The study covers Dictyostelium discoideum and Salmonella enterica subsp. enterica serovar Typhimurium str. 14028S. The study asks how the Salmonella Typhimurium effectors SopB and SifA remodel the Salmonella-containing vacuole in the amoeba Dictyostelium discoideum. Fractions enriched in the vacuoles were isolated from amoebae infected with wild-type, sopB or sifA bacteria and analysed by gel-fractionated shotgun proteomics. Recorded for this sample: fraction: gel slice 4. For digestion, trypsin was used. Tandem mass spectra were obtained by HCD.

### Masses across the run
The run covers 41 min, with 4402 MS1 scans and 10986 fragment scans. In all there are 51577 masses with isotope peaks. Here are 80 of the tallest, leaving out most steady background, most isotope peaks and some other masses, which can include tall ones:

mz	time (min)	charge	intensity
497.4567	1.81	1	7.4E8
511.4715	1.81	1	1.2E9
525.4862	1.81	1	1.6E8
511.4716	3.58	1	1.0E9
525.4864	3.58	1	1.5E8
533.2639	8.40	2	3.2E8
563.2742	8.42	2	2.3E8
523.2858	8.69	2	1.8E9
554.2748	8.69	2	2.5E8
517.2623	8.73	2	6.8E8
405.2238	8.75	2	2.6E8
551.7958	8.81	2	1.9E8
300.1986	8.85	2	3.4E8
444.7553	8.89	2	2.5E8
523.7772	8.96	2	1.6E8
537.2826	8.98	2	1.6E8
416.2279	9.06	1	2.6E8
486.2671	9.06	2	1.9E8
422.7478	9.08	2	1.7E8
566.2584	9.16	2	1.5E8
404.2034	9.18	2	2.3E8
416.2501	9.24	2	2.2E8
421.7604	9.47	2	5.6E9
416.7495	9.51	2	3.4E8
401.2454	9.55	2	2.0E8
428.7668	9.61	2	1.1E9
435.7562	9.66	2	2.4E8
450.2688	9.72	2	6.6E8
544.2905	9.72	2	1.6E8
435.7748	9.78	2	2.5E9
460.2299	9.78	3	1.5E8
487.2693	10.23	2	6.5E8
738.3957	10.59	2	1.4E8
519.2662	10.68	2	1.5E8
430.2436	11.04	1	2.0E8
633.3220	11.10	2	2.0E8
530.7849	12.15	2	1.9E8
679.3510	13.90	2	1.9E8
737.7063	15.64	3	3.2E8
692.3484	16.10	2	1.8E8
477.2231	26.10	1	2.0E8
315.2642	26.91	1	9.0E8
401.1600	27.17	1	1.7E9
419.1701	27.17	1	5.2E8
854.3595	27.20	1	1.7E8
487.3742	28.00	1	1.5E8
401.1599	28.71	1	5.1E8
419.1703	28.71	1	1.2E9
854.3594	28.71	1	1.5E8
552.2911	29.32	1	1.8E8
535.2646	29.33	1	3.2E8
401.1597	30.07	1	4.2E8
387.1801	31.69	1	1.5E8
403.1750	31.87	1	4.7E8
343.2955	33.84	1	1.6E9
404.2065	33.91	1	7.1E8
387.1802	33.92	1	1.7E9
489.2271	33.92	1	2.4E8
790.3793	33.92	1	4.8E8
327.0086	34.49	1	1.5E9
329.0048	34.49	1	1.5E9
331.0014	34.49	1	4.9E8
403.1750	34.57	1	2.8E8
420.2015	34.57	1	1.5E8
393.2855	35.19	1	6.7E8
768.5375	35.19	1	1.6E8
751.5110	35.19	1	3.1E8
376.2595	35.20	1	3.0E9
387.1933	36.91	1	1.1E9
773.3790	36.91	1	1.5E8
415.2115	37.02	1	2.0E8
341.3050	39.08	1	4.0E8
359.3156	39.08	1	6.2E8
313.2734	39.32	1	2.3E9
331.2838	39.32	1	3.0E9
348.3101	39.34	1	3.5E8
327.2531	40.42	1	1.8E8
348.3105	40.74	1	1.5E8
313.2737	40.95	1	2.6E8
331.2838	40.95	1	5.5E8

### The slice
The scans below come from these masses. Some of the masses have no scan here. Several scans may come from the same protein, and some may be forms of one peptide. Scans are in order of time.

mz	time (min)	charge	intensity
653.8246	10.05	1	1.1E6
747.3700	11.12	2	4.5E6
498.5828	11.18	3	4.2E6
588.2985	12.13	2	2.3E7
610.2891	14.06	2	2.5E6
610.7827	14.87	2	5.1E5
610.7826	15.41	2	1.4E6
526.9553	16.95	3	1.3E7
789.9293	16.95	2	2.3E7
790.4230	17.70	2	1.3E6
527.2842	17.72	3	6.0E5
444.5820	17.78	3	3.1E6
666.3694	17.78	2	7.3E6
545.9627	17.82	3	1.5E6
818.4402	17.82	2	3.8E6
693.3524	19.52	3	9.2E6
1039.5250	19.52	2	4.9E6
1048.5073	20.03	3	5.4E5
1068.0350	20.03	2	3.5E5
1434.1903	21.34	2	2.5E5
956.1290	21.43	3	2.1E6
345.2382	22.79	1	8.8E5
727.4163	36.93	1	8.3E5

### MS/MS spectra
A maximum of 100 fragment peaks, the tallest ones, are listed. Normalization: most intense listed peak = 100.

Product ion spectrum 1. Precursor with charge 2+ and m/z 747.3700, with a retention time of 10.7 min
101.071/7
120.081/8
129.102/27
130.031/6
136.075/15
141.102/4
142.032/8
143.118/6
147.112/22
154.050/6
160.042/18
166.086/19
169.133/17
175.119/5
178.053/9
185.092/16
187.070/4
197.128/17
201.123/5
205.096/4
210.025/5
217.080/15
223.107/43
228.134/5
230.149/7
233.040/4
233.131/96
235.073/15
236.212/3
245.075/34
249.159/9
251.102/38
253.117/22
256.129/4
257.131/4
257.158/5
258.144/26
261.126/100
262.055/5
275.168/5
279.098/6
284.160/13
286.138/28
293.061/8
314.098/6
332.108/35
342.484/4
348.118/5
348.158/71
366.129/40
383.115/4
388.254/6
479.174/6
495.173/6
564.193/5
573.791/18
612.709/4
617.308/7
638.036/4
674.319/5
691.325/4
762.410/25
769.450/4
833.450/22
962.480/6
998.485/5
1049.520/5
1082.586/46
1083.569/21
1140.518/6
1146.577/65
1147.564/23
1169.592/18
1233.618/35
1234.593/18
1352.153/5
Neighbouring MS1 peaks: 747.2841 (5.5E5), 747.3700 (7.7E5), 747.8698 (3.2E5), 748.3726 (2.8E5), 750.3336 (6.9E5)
Likeliest peptide: M[Oxidation]ISPSEAGAM[Oxidation]VLQK
Match confidence: firm
Identified fragments: 101.07: Imm-Q, 129.10: y1-H2O+, 147.11: y1+, 185.09: int SP, 197.13: b2-CH4SO+, 201.12: int IS, 217.08: int SE, 233.13: a2+, 257.16: y2-H2O+, 258.14: y2-NH3+, 261.13: b2+, 275.17: y2+, 284.16: b3-CH4SO+, 348.16: b3+, 388.25: y3+, 573.79: y11++, 617.31: y12++, 762.41: y7+, 769.45: y8-CH4SO+, 833.45: y8+, 1049.52: y10+, 1082.59: y11-CH4SO+, 1146.58: y11+, 1233.62: y12+

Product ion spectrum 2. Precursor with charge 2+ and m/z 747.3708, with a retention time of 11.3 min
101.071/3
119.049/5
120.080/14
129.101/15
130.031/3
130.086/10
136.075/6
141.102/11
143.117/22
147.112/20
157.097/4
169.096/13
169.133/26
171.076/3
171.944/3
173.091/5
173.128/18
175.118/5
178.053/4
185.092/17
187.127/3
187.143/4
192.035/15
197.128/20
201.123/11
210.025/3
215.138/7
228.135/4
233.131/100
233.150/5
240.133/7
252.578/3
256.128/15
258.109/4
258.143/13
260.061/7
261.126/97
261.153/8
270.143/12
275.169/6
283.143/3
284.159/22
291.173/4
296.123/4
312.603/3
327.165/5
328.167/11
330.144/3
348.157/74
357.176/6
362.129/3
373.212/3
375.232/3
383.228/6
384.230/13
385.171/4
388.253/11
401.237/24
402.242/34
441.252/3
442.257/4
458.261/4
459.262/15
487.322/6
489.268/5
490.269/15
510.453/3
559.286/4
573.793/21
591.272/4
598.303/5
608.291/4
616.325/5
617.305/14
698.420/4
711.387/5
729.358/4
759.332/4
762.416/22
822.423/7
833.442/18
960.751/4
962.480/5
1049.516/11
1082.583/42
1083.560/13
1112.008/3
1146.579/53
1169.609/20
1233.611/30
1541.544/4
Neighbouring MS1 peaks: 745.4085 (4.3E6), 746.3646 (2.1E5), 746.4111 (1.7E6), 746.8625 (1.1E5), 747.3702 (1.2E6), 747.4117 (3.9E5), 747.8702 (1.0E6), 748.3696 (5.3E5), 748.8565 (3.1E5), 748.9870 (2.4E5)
The same precursor as scan 1. Recurring here: scan 1's y3+, y7+, y8+, y10+, y11+, y11++, y12+ and y12++.
Likeliest peptide: M[Oxidation]ISPSEAGAM[Oxidation]VLQK
Match confidence: firm
Identified fragments: 101.07: Imm-Q, 129.10: y1-H2O+, 130.09: y1-NH3+, 147.11: y1+, 157.10: int SP-CO, 173.13: int IS-CO, 185.09: int SP, 197.13: b2-CH4SO+, 201.12: int IS, 233.13: a2+, 258.11: int EAG, 258.14: y2-NH3+, 261.13: b2+, 275.17: y2+, 284.16: b3-CH4SO+, 330.14: b3-H2O+, 348.16: b3+, 385.17: int PSEA, 388.25: y3+, 487.32: y4+, 573.79: y11++, 617.31: y12++, 698.42: y7-CH4SO+, 762.42: y7+, 833.44: y8+, 1049.52: y10+, 1082.58: y11-CH4SO+, 1146.58: y11+, 1169.61: y12-CH4SO+, 1233.61: y12+

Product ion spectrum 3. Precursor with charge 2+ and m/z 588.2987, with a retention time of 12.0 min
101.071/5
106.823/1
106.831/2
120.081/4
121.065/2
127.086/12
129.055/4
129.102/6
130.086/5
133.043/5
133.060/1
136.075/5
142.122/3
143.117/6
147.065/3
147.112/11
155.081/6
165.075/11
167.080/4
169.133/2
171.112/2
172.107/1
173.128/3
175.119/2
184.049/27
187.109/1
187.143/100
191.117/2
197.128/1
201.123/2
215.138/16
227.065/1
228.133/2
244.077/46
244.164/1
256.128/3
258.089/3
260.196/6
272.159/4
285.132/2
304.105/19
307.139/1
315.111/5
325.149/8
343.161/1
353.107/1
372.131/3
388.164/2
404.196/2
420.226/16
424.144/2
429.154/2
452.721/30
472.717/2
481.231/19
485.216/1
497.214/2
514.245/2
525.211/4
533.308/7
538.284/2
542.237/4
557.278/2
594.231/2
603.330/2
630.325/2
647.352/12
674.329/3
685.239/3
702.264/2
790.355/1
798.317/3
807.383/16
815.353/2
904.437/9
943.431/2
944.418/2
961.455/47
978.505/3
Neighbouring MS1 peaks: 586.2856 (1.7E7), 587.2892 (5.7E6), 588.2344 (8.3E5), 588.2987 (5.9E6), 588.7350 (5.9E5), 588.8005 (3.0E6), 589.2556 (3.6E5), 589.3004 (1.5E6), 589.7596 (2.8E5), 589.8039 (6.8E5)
Likeliest peptide: TIGPC[Carbamidomethyl]NIC[Carbamidomethyl]LK
Match confidence: firm
Identified fragments: 127.09: int GP-CO, 129.10: y1-H2O+, 130.09: y1-NH3+, 133.04: Imm-C(cam), 143.12: int IG-CO, 147.11: y1+, 155.08: int GP, 171.11: int IG, 187.14: a2+, 197.13: b2-H2O+, 215.14: b2+, 228.13: int NI, 244.16: a3+, 258.09: int PC[Carbamidomethyl], 260.20: y2+, 272.16: b3+, 315.11: int GPC[Carbamidomethyl], 372.13: int PC[Carbamidomethyl]N, 388.16: int C[Carbamidomethyl]NI, 404.20: y6++, 420.23: y3+, 429.15: int GPC[Carbamidomethyl]N, 452.72: y7++, 472.72: y8-NH3++, 481.23: y8++, 485.22: int PC[Carbamidomethyl]NI, 533.31: y4+, 630.33: y5-NH3+, 647.35: y5+, 790.36: y6-NH3+, 807.38: y6+, 904.44: y7+, 961.46: y8+

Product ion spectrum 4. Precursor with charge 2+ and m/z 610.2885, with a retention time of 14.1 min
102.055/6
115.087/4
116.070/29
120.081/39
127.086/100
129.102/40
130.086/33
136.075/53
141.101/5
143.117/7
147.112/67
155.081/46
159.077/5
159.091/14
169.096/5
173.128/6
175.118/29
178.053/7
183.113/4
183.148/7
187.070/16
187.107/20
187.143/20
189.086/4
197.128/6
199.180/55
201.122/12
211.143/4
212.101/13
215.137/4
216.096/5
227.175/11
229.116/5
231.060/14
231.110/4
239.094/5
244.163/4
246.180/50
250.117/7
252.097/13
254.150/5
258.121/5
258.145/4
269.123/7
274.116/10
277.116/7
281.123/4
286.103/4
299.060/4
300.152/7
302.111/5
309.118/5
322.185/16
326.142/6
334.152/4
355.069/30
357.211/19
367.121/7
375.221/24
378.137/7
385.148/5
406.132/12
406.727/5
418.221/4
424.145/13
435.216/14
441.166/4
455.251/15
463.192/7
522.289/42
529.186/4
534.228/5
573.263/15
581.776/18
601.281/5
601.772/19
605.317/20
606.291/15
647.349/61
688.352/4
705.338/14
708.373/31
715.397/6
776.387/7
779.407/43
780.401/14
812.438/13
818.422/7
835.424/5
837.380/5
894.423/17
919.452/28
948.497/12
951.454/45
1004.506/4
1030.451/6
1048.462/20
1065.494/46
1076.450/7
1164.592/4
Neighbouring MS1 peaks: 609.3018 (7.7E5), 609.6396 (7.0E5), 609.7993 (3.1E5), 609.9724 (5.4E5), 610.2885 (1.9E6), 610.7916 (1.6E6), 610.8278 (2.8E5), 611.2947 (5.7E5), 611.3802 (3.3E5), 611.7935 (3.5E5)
Likeliest peptide: GPNGDAWFEVK
Match confidence: firm
Identified fragments: 102.06: Imm-E, 120.08: Imm-F, 127.09: a2+, 129.10: y1-H2O+, 130.09: y1-NH3+, 147.11: y1+, 155.08: b2+, 159.08: int DA-CO, 159.09: Imm-W, 187.07: int DA, 201.12: int EV-CO, 212.10: int PN, 229.12: int EV, 246.18: y2+, 252.10: b3-NH3+, 258.12: int AW, 269.12: b3+, 277.12: int FE, 309.12: b4-NH3+, 326.14: b4+, 334.15: int WF, 357.21: y3-H2O+, 375.22: y3+, 424.15: b5-NH3+, 441.17: b5+, 463.19: int WFE, 522.29: y4+, 534.23: int AWFE, 573.26: y10-NH3++, 581.78: y10++, 601.28: precursor-H2O++, 601.77: precursor-NH3++, 708.37: y5+, 779.41: y6+, 894.42: y7+, 951.45: y8+, 1048.46: y9-NH3+, 1065.49: y9+

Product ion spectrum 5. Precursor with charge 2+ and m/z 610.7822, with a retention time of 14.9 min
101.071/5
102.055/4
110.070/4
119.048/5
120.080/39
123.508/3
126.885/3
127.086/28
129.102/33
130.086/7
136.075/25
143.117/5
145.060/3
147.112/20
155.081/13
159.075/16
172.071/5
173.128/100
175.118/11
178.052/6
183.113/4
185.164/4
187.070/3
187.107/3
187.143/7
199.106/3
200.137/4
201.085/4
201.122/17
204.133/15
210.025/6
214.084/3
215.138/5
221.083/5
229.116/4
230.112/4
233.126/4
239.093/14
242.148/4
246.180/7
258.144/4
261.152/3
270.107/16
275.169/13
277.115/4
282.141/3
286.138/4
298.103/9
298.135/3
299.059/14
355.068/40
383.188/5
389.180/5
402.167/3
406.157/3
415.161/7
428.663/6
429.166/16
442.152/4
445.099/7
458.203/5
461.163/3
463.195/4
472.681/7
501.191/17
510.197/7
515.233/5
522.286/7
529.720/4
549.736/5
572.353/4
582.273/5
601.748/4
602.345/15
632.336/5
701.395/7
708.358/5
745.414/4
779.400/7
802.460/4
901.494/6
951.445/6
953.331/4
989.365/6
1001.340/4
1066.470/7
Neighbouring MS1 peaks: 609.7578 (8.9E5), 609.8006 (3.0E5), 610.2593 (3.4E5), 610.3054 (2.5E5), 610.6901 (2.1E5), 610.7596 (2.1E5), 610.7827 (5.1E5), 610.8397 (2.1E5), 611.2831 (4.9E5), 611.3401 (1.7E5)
Compared with scan 4, this peptide measures about 0.99 Da heavier. The peaks in common include that scan's b2+, y1+, y2+, y4+, y5+, y6+ and y8+. Moved by the same mass, divided by the ion's charge: scan 4's b3+ to 270.11, b5+ to 442.15, y9+ to 1066.47, y10++ to 582.27.
Likeliest peptide: GPN[Deamidated]GDAWFEVK
Match confidence: firm
Identified fragments: 102.06: Imm-E, 120.08: Imm-F, 127.09: a2+, 129.10: y1-H2O+, 130.09: y1-NH3+, 147.11: y1+, 155.08: b2+, 246.18: y2+, 270.11: b3+, 442.15: b5+, 463.20: int WFE, 522.29: y4+, 582.27: y10++, 708.36: y5+, 779.40: y6+, 951.45: y8+, 1066.47: y9+

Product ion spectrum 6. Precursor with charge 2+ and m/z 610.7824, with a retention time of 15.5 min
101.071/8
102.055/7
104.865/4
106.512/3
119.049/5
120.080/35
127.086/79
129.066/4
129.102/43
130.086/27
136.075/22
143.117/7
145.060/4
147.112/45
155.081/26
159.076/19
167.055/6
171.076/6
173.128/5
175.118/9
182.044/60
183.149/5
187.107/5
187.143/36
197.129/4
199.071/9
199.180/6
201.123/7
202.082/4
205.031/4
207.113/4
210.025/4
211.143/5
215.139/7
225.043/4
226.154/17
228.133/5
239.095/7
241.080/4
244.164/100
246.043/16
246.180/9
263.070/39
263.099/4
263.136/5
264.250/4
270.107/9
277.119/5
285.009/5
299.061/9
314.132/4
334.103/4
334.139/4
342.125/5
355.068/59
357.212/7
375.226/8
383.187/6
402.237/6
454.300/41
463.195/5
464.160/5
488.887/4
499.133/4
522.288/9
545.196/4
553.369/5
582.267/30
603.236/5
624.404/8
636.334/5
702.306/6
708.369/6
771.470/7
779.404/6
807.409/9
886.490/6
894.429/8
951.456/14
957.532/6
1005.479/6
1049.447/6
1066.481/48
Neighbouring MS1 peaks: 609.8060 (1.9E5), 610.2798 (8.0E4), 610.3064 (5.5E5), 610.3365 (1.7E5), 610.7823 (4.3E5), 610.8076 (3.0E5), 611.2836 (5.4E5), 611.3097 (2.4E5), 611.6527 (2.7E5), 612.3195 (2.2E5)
Same precursor as scan 5. The peaks in common include that scan's y1+, y2+, y4+, y5+, y6+, y8+, y9+ and y10++.
Likeliest peptide: GPN[Deamidated]GDAWFEVK
Match confidence: firm
Identified fragments: 102.06: Imm-E, 120.08: Imm-F, 127.09: a2+, 129.10: y1-H2O+, 130.09: y1-NH3+, 147.11: y1+, 155.08: b2+, 246.18: y2+, 270.11: b3+, 357.21: y3-H2O+, 375.23: y3+, 463.20: int WFE, 522.29: y4+, 582.27: y10++, 708.37: y5+, 779.40: y6+, 894.43: y7+, 951.46: y8+, 1049.45: y9-NH3+, 1066.48: y9+

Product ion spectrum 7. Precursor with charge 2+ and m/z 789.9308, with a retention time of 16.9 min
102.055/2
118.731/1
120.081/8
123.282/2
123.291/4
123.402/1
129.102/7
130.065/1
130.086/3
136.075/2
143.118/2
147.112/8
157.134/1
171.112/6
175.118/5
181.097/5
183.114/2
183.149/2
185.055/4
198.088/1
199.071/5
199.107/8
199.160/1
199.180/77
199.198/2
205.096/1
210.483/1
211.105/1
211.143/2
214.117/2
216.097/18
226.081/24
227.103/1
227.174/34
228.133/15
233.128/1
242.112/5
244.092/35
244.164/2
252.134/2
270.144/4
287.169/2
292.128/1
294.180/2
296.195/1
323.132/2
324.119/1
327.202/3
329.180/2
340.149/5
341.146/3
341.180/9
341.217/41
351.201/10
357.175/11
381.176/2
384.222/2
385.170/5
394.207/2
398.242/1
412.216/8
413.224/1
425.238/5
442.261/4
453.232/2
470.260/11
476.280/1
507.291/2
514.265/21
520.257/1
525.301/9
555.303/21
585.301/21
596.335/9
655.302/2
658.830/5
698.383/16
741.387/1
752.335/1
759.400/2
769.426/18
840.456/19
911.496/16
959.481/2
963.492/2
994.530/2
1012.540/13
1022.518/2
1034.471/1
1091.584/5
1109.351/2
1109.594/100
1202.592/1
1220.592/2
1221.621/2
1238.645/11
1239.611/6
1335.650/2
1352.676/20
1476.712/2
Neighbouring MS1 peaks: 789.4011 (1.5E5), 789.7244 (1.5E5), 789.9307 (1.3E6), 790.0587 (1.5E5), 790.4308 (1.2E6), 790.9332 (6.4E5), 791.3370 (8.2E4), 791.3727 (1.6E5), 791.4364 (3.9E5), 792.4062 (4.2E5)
Likeliest peptide: IINEPTAAALAYGFK
Match confidence: firm
Identified fragments: 102.06: Imm-E, 120.08: Imm-F, 129.10: y1-H2O+, 130.09: y1-NH3+, 136.08: Imm-Y, 147.11: y1+, 171.11: int PT-CO, 181.10: int PT-H2O, 199.11: int PT, 199.18: a2+, 205.10: int GF, 214.12: int AAA, 216.10: int NE-CO, 226.08: int NE-H2O, 227.10: int EP, 227.17: b2+, 228.13: int IN, 244.09: int NE, 252.13: int PTA-H2O, 270.14: int PTA, 292.13: int AYG, 294.18: y2+, 323.13: int NEP-H2O, 327.20: int AAAL, 341.15: int NEP, 341.18: int PTAA, 341.22: b3+, 351.20: y3+, 357.18: int INE, 412.22: y8-NH3++, 453.23: b4-NH3+, 470.26: b4+, 514.27: y4+, 525.30: int PTAAAL, 555.30: y11++, 585.30: y5+, 698.38: y6+, 769.43: y7+, 840.46: y8+, 911.50: y9+, 994.53: y10-H2O+, 1012.54: y10+, 1091.58: y11-H2O+, 1109.59: y11+, 1221.62: y12-NH3+, 1238.65: y12+, 1335.65: y13-NH3+, 1352.68: y13+

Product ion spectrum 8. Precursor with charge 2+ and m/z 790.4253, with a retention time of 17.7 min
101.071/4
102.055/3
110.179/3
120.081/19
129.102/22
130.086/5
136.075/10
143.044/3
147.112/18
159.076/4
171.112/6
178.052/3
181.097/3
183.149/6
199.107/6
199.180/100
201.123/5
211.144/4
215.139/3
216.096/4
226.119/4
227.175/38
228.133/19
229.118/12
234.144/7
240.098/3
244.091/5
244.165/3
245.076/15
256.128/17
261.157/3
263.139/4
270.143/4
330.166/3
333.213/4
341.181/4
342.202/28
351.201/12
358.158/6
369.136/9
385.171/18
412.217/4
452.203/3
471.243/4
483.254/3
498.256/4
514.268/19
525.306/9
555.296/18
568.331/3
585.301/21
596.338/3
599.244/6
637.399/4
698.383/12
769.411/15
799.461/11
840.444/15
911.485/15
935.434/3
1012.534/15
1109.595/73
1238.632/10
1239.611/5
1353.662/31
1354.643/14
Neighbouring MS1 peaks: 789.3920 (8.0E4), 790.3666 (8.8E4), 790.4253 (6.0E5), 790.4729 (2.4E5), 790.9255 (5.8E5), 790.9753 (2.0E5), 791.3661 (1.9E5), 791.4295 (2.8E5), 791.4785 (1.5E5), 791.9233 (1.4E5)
Compared with scan 7, the neutral mass is about 0.99 Da heavier. Recurring here: that scan's y4+, y5+, y6+, y9+, y10+, y11+, y11++ and y12+. Shifted by that mass: scan 7's b3+ to 342.20, b4+ to 471.24, y13+ to 1353.66.
Likeliest peptide: IIN[Deamidated]EPTAAALAYGFK
Match confidence: firm
Identified fragments: 102.06: Imm-E, 120.08: Imm-F, 129.10: y1-H2O+, 130.09: y1-NH3+, 136.08: Imm-Y, 147.11: y1+, 171.11: int PT-CO, 181.10: int PT-H2O, 199.11: int PT, 199.18: a2+, 201.12: int IN[Deamidated]-CO, 227.18: b2+, 229.12: int IN[Deamidated], 245.08: int N[Deamidated]E, 270.14: int PTA, 341.18: int PTAA, 342.20: b3+, 351.20: y3+, 358.16: int IN[Deamidated]E, 412.22: y8-NH3++, 471.24: b4+, 498.26: y10-NH3++, 514.27: y4+, 555.30: y11++, 585.30: y5+, 698.38: y6+, 911.49: y9+, 1012.53: y10+, 1109.60: y11+, 1238.63: y12+, 1353.66: y13+

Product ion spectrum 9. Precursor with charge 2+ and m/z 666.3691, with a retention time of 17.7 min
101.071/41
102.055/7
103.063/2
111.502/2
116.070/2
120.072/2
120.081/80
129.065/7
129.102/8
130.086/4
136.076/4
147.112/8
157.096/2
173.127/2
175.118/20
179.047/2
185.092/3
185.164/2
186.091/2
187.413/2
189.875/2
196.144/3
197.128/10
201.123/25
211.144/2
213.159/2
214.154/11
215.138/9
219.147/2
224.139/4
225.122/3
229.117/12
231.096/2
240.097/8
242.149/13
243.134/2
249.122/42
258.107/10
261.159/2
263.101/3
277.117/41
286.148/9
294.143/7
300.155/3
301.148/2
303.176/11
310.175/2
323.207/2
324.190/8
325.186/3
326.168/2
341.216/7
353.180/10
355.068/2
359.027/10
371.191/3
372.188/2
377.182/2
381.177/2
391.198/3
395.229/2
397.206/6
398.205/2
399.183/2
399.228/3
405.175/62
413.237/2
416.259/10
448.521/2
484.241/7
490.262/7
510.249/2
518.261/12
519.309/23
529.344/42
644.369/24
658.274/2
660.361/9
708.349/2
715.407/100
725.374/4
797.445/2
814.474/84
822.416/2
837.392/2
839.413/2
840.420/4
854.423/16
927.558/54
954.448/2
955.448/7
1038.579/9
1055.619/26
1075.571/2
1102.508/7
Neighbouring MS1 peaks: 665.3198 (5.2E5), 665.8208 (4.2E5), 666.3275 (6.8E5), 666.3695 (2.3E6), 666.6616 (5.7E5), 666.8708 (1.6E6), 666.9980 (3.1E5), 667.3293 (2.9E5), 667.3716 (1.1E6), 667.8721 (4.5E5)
Likeliest peptide: FEQLVADLIQR
Match confidence: firm
Identified fragments: 101.07: Imm-Q, 102.06: Imm-E, 120.08: Imm-F, 175.12: y1+, 185.16: int LV-CO, 201.12: int DL-CO, 213.16: int LV, 214.15: int QL-CO, 229.12: int DL, 240.10: int EQ-H2O, 242.15: int QL, 249.12: a2+, 258.11: int EQ, 277.12: b2+, 286.15: y2-NH3+, 300.16: int ADL, 303.18: y2+, 341.22: int QLV, 353.18: int EQL-H2O, 371.19: int EQL, 377.18: a3+, 405.18: b3+, 413.24: int ADLI, 416.26: y3+, 490.26: a4+, 518.26: b4+, 519.31: y9-H2O++, 529.34: y4+, 644.37: y5+, 715.41: y6+, 797.45: y7-NH3+, 814.47: y7+, 927.56: y8+, 1055.62: y9+

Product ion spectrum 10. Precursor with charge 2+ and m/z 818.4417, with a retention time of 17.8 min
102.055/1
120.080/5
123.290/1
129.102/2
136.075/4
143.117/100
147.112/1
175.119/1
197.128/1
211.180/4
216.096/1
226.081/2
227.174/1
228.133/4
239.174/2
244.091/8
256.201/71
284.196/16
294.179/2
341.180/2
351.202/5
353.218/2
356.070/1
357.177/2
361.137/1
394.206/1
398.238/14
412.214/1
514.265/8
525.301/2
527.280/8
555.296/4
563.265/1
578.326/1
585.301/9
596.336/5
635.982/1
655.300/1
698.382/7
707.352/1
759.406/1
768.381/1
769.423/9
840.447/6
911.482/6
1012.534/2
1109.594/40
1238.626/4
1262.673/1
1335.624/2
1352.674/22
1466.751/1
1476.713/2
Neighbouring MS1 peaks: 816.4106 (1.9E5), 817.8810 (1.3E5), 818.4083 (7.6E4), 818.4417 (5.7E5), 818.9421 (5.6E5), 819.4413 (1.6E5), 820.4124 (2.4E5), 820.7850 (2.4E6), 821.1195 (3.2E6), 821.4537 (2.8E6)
Against scan 7, the neutral mass is about 57.02 Da heavier. The peaks in common include scan 7's y7+, y8+, y9+, y10+, y11+, y11++, y12+ and y13+. Shifted by that mass: scan 7's b2+ to 284.20, b3+ to 398.24, b4+ to 527.28.
Likeliest peptide: [Carbamidomethyl]-IINEPTAAALAYGFK
Match confidence: fair
Identified fragments: 102.06: Imm-E, 120.08: Imm-F, 129.10: y1-H2O+, 136.08: Imm-Y, 143.12: a1+, 147.11: y1+, 216.10: int NE-CO, 226.08: int NE-H2O, 228.13: int IN, 244.09: int NE, 256.20: a2+, 284.20: b2+, 294.18: y2+, 341.18: int PTAA, 351.20: y3+, 357.18: int INE, 398.24: b3+, 412.21: y8-NH3++, 514.27: y4+, 525.30: int PTAAAL, 527.28: b4+, 555.30: y11++, 585.30: y5+, 698.38: y6+, 769.42: y7+, 840.45: y8+, 911.48: y9+, 1012.53: y10+, 1109.59: y11+, 1238.63: y12+, 1352.67: y13+

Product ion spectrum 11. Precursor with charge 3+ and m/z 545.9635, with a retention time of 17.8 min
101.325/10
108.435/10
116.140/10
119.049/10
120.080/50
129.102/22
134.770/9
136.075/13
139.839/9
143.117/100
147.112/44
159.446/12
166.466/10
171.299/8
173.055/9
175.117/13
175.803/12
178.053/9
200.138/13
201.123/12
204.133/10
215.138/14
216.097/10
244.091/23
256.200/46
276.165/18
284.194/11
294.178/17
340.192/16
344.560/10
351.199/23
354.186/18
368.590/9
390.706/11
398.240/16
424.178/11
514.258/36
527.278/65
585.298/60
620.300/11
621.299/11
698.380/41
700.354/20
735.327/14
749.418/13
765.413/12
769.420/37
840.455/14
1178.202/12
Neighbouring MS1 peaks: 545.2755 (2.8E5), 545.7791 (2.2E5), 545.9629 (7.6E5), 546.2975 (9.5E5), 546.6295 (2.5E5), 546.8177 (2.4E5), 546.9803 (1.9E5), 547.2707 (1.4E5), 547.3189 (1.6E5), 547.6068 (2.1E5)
Compared with scan 7, this peptide measures about 57.02 Da heavier. Shared peaks include that scan's y1+, y2+, y3+, y4+, y5+, y6+, y7+ and y8+. Shifted by that mass: that scan's b2+ to 284.19, b3+ to 398.24, b4+ to 527.28.
Likeliest peptide: [Carbamidomethyl]-IINEPTAAALAYGFK
Match confidence: fair
Identified fragments: 120.08: Imm-F, 129.10: y1-H2O+, 136.08: Imm-Y, 143.12: a1+, 147.11: y1+, 216.10: int NE-CO, 244.09: int NE, 256.20: a2+, 284.19: b2+, 294.18: y2+, 351.20: y3+, 398.24: b3+, 514.26: y4+, 527.28: b4+, 585.30: y5+, 698.38: y6+, 769.42: y7+, 840.46: y8+

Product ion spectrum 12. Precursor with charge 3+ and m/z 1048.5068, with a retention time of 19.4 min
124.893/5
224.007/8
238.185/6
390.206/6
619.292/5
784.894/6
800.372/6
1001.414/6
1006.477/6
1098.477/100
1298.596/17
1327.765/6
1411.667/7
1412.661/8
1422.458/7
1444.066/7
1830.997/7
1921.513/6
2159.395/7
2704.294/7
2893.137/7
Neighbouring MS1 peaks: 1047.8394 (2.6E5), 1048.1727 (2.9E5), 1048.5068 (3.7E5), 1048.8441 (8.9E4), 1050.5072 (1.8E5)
Likeliest peptide: M[Oxidation]KETAETNLGGPVTDAVITVPAYFDDSQR with an M+2 precursor
Match confidence: tentative
Identified fragments: 390.21: y3+, 1001.41: y8+, 1098.48: y9+, 1298.60: y11+, 1411.67: y12+, 1412.66: y12+ M+1

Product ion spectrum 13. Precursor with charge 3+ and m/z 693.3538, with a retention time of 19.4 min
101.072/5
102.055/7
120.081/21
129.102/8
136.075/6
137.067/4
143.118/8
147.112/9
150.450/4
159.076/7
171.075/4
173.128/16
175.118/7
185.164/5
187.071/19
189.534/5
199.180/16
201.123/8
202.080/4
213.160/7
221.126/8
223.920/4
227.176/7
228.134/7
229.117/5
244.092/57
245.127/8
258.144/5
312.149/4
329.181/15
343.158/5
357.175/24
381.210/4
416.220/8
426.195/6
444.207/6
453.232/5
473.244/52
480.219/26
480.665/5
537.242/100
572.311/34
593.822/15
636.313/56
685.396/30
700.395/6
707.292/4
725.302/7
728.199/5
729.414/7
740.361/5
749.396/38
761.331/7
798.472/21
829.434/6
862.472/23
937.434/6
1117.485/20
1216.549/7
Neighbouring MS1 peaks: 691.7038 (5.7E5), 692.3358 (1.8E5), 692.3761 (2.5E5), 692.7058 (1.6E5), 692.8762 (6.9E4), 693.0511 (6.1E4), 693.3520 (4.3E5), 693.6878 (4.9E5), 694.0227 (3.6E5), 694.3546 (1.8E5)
Likeliest peptide: DAGLSTSEINEVILVGGM[Oxidation]TR
Match confidence: firm
Identified fragments: 102.06: Imm-E, 159.08: a2+, 173.13: int LS-CO, 175.12: y1+, 185.16: int VI-CO, 187.07: b2+, 199.18: int IL-CO, 201.12: int LS, 213.16: int VI, 227.18: int IL, 228.13: int IN, 229.12: int EV, 244.09: b3+, 258.14: int GLS, 329.18: a4+, 343.16: int NEV, 357.18: b4+, 416.22: y4-CH4SO+, 426.20: b5-H2O+, 444.21: b5+, 473.24: y5-CH4SO+, 480.22: y4+, 537.24: y5+, 572.31: y6-CH4SO+, 593.82: y11-H2O++, 636.31: y6+, 685.40: y7-CH4SO+, 749.40: y7+, 761.33: b8+, 862.47: y8+, 1117.49: b11+, 1216.55: b12+

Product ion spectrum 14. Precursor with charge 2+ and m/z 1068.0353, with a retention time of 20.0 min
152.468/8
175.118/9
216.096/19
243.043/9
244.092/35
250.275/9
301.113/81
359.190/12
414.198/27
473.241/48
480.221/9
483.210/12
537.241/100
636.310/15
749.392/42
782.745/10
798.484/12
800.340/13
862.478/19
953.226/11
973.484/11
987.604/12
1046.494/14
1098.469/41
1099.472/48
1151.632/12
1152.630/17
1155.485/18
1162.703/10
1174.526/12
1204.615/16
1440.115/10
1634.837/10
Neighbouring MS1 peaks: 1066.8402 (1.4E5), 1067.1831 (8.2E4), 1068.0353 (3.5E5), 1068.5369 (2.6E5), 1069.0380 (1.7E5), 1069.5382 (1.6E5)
Relative to scan 13, the neutral mass is about 57.02 Da heavier. The peaks in common include scan 13's y1+, y4+, y5+, y6+, y7+ and y8+. Shifted by that mass: that scan's b2+ to 244.09, b3+ to 301.11, b4+ to 414.20, b11+ to 1174.53.
Likeliest peptide: [Carbamidomethyl]-DAGLSTSEINEVILVGGM[Oxidation]TR
Match confidence: tentative
Runners-up: D[Carbamidomethyl]AGLSTSEINEVILVGGM[Oxidation]TR - speculative
Identified fragments for the leading candidate: 175.12: y1+, 216.10: a2+, 244.09: b2+, 301.11: b3+, 359.19: int GLST, 414.20: b4+, 473.24: y5-CH4SO+, 480.22: y4+, 537.24: y5+, 636.31: y6+, 749.39: y7+, 798.48: y8-CH4SO+, 800.34: b8-H2O+, 862.48: y8+, 1174.53: b11+, 1634.84: y15+

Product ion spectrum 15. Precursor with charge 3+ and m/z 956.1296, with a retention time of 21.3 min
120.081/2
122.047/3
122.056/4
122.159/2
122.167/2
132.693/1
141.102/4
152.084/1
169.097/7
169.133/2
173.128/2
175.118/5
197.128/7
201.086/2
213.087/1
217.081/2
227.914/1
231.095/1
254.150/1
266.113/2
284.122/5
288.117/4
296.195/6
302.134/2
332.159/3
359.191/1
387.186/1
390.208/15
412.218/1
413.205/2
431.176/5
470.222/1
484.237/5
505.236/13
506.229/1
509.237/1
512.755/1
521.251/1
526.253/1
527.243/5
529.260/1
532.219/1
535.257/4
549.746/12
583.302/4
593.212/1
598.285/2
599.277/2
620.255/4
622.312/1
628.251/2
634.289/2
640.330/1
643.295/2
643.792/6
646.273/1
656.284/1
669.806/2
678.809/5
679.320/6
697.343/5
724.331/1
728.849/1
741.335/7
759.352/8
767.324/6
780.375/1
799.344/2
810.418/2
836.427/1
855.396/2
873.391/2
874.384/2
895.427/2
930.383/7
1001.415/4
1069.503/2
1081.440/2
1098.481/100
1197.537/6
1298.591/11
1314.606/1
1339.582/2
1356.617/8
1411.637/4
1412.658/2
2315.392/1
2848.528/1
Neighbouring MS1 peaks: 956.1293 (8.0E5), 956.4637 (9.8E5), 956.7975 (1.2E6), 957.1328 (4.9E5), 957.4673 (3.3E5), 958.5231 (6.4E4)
Likeliest peptide: ETAETNLGGPVTDAVITVPAYFDDSQR
Match confidence: firm
Identified fragments: 120.08: Imm-F, 141.10: int PA-CO, 169.10: int PA, 169.13: int PV-CO, 175.12: y1+, 197.13: int PV, 201.09: int AE, 213.09: b2-H2O+, 217.08: int TD, 231.10: b2+, 254.15: int GPV, 284.12: b3-H2O+, 288.12: int TDA, 302.13: b3+, 332.16: int PAY, 387.19: int VTDA, 390.21: y3+, 431.18: b4+, 484.24: int PVTDA, 505.24: y4+, 532.22: b5+, 549.75: y9++, 583.30: int PVTDAV, 599.28: y10++, 620.26: y5+, 628.25: b6-H2O+, 646.27: b6+, 697.34: y12-H2O++, 741.34: b7-H2O+, 759.35: b7+, 767.32: y6+, 799.34: b8-NH3+, 855.40: b9-H2O+, 873.39: b9+, 930.38: y7+, 1001.42: y8+, 1069.50: b11+, 1081.44: y9-NH3+, 1098.48: y9+, 1197.54: y10+, 1298.59: y11+, 1339.58: b14-NH3+, 1356.62: b14+

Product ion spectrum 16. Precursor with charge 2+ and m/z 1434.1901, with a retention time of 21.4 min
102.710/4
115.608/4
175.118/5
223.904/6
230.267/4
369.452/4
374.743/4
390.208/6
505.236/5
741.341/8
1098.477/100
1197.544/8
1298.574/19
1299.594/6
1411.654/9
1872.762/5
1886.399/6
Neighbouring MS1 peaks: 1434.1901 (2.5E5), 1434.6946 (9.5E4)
Likeliest peptide: ETAETNLGGPVTDAVITVPAYFDDSQR with an M+1 precursor
Match confidence: tentative
Identified fragments: 175.12: y1+, 390.21: y3+, 505.24: y4+, 741.34: b7-H2O+, 1098.48: y9+, 1197.54: y10+

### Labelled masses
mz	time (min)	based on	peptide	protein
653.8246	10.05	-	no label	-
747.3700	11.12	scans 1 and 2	M[Oxidation]ISPSEAGAM[Oxidation]VLQK	mhsp70
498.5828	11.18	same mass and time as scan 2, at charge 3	M[Oxidation]ISPSEAGAM[Oxidation]VLQK	mhsp70
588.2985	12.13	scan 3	TIGPC[Carbamidomethyl]NIC[Carbamidomethyl]LK	mhsp70
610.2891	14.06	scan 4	GPNGDAWFEVK	mhsp70
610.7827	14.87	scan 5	GPN[Deamidated]GDAWFEVK	mhsp70
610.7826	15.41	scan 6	GPN[Deamidated]GDAWFEVK	mhsp70
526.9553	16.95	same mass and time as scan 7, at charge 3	IINEPTAAALAYGFK	mhsp70
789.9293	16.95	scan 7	IINEPTAAALAYGFK	mhsp70
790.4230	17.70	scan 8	IIN[Deamidated]EPTAAALAYGFK	mhsp70
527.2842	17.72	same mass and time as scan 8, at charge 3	IIN[Deamidated]EPTAAALAYGFK	mhsp70
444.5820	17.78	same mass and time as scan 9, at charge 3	FEQLVADLIQR	mhsp70
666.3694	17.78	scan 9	FEQLVADLIQR	mhsp70
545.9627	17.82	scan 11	[Carbamidomethyl]-IINEPTAAALAYGFK (uncertain)	mhsp70, if the peptide is right
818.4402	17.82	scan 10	[Carbamidomethyl]-IINEPTAAALAYGFK (uncertain)	mhsp70, if the peptide is right
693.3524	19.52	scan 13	DAGLSTSEINEVILVGGM[Oxidation]TR	mhsp70
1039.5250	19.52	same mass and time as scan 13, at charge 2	DAGLSTSEINEVILVGGM[Oxidation]TR	mhsp70
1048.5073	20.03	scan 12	M[Oxidation]KETAETNLGGPVTDAVITVPAYFDDSQR with an M+2 precursor (uncertain)	mhsp70, if the peptide is right
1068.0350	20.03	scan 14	[Carbamidomethyl]-DAGLSTSEINEVILVGGM[Oxidation]TR (uncertain)	mhsp70, if the peptide is right
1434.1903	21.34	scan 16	ETAETNLGGPVTDAVITVPAYFDDSQR with an M+1 precursor (uncertain)	mhsp70, if the peptide is right
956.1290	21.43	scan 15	ETAETNLGGPVTDAVITVPAYFDDSQR	mhsp70
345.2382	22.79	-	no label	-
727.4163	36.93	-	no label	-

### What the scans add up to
- Scans 1, 2, 3, 4, 5, 6, 7, 8, 9, 13 and 15: 7 peptides of Heat shock 70 kDa protein, mitochondrial (mhsp70, Q8I0H7). These scans cover residues 124-134, 137-150, 153-179, 196-210 and 328-368 of its 658 residues. Scans 10, 11, 12, 14 and 16 may belong here too.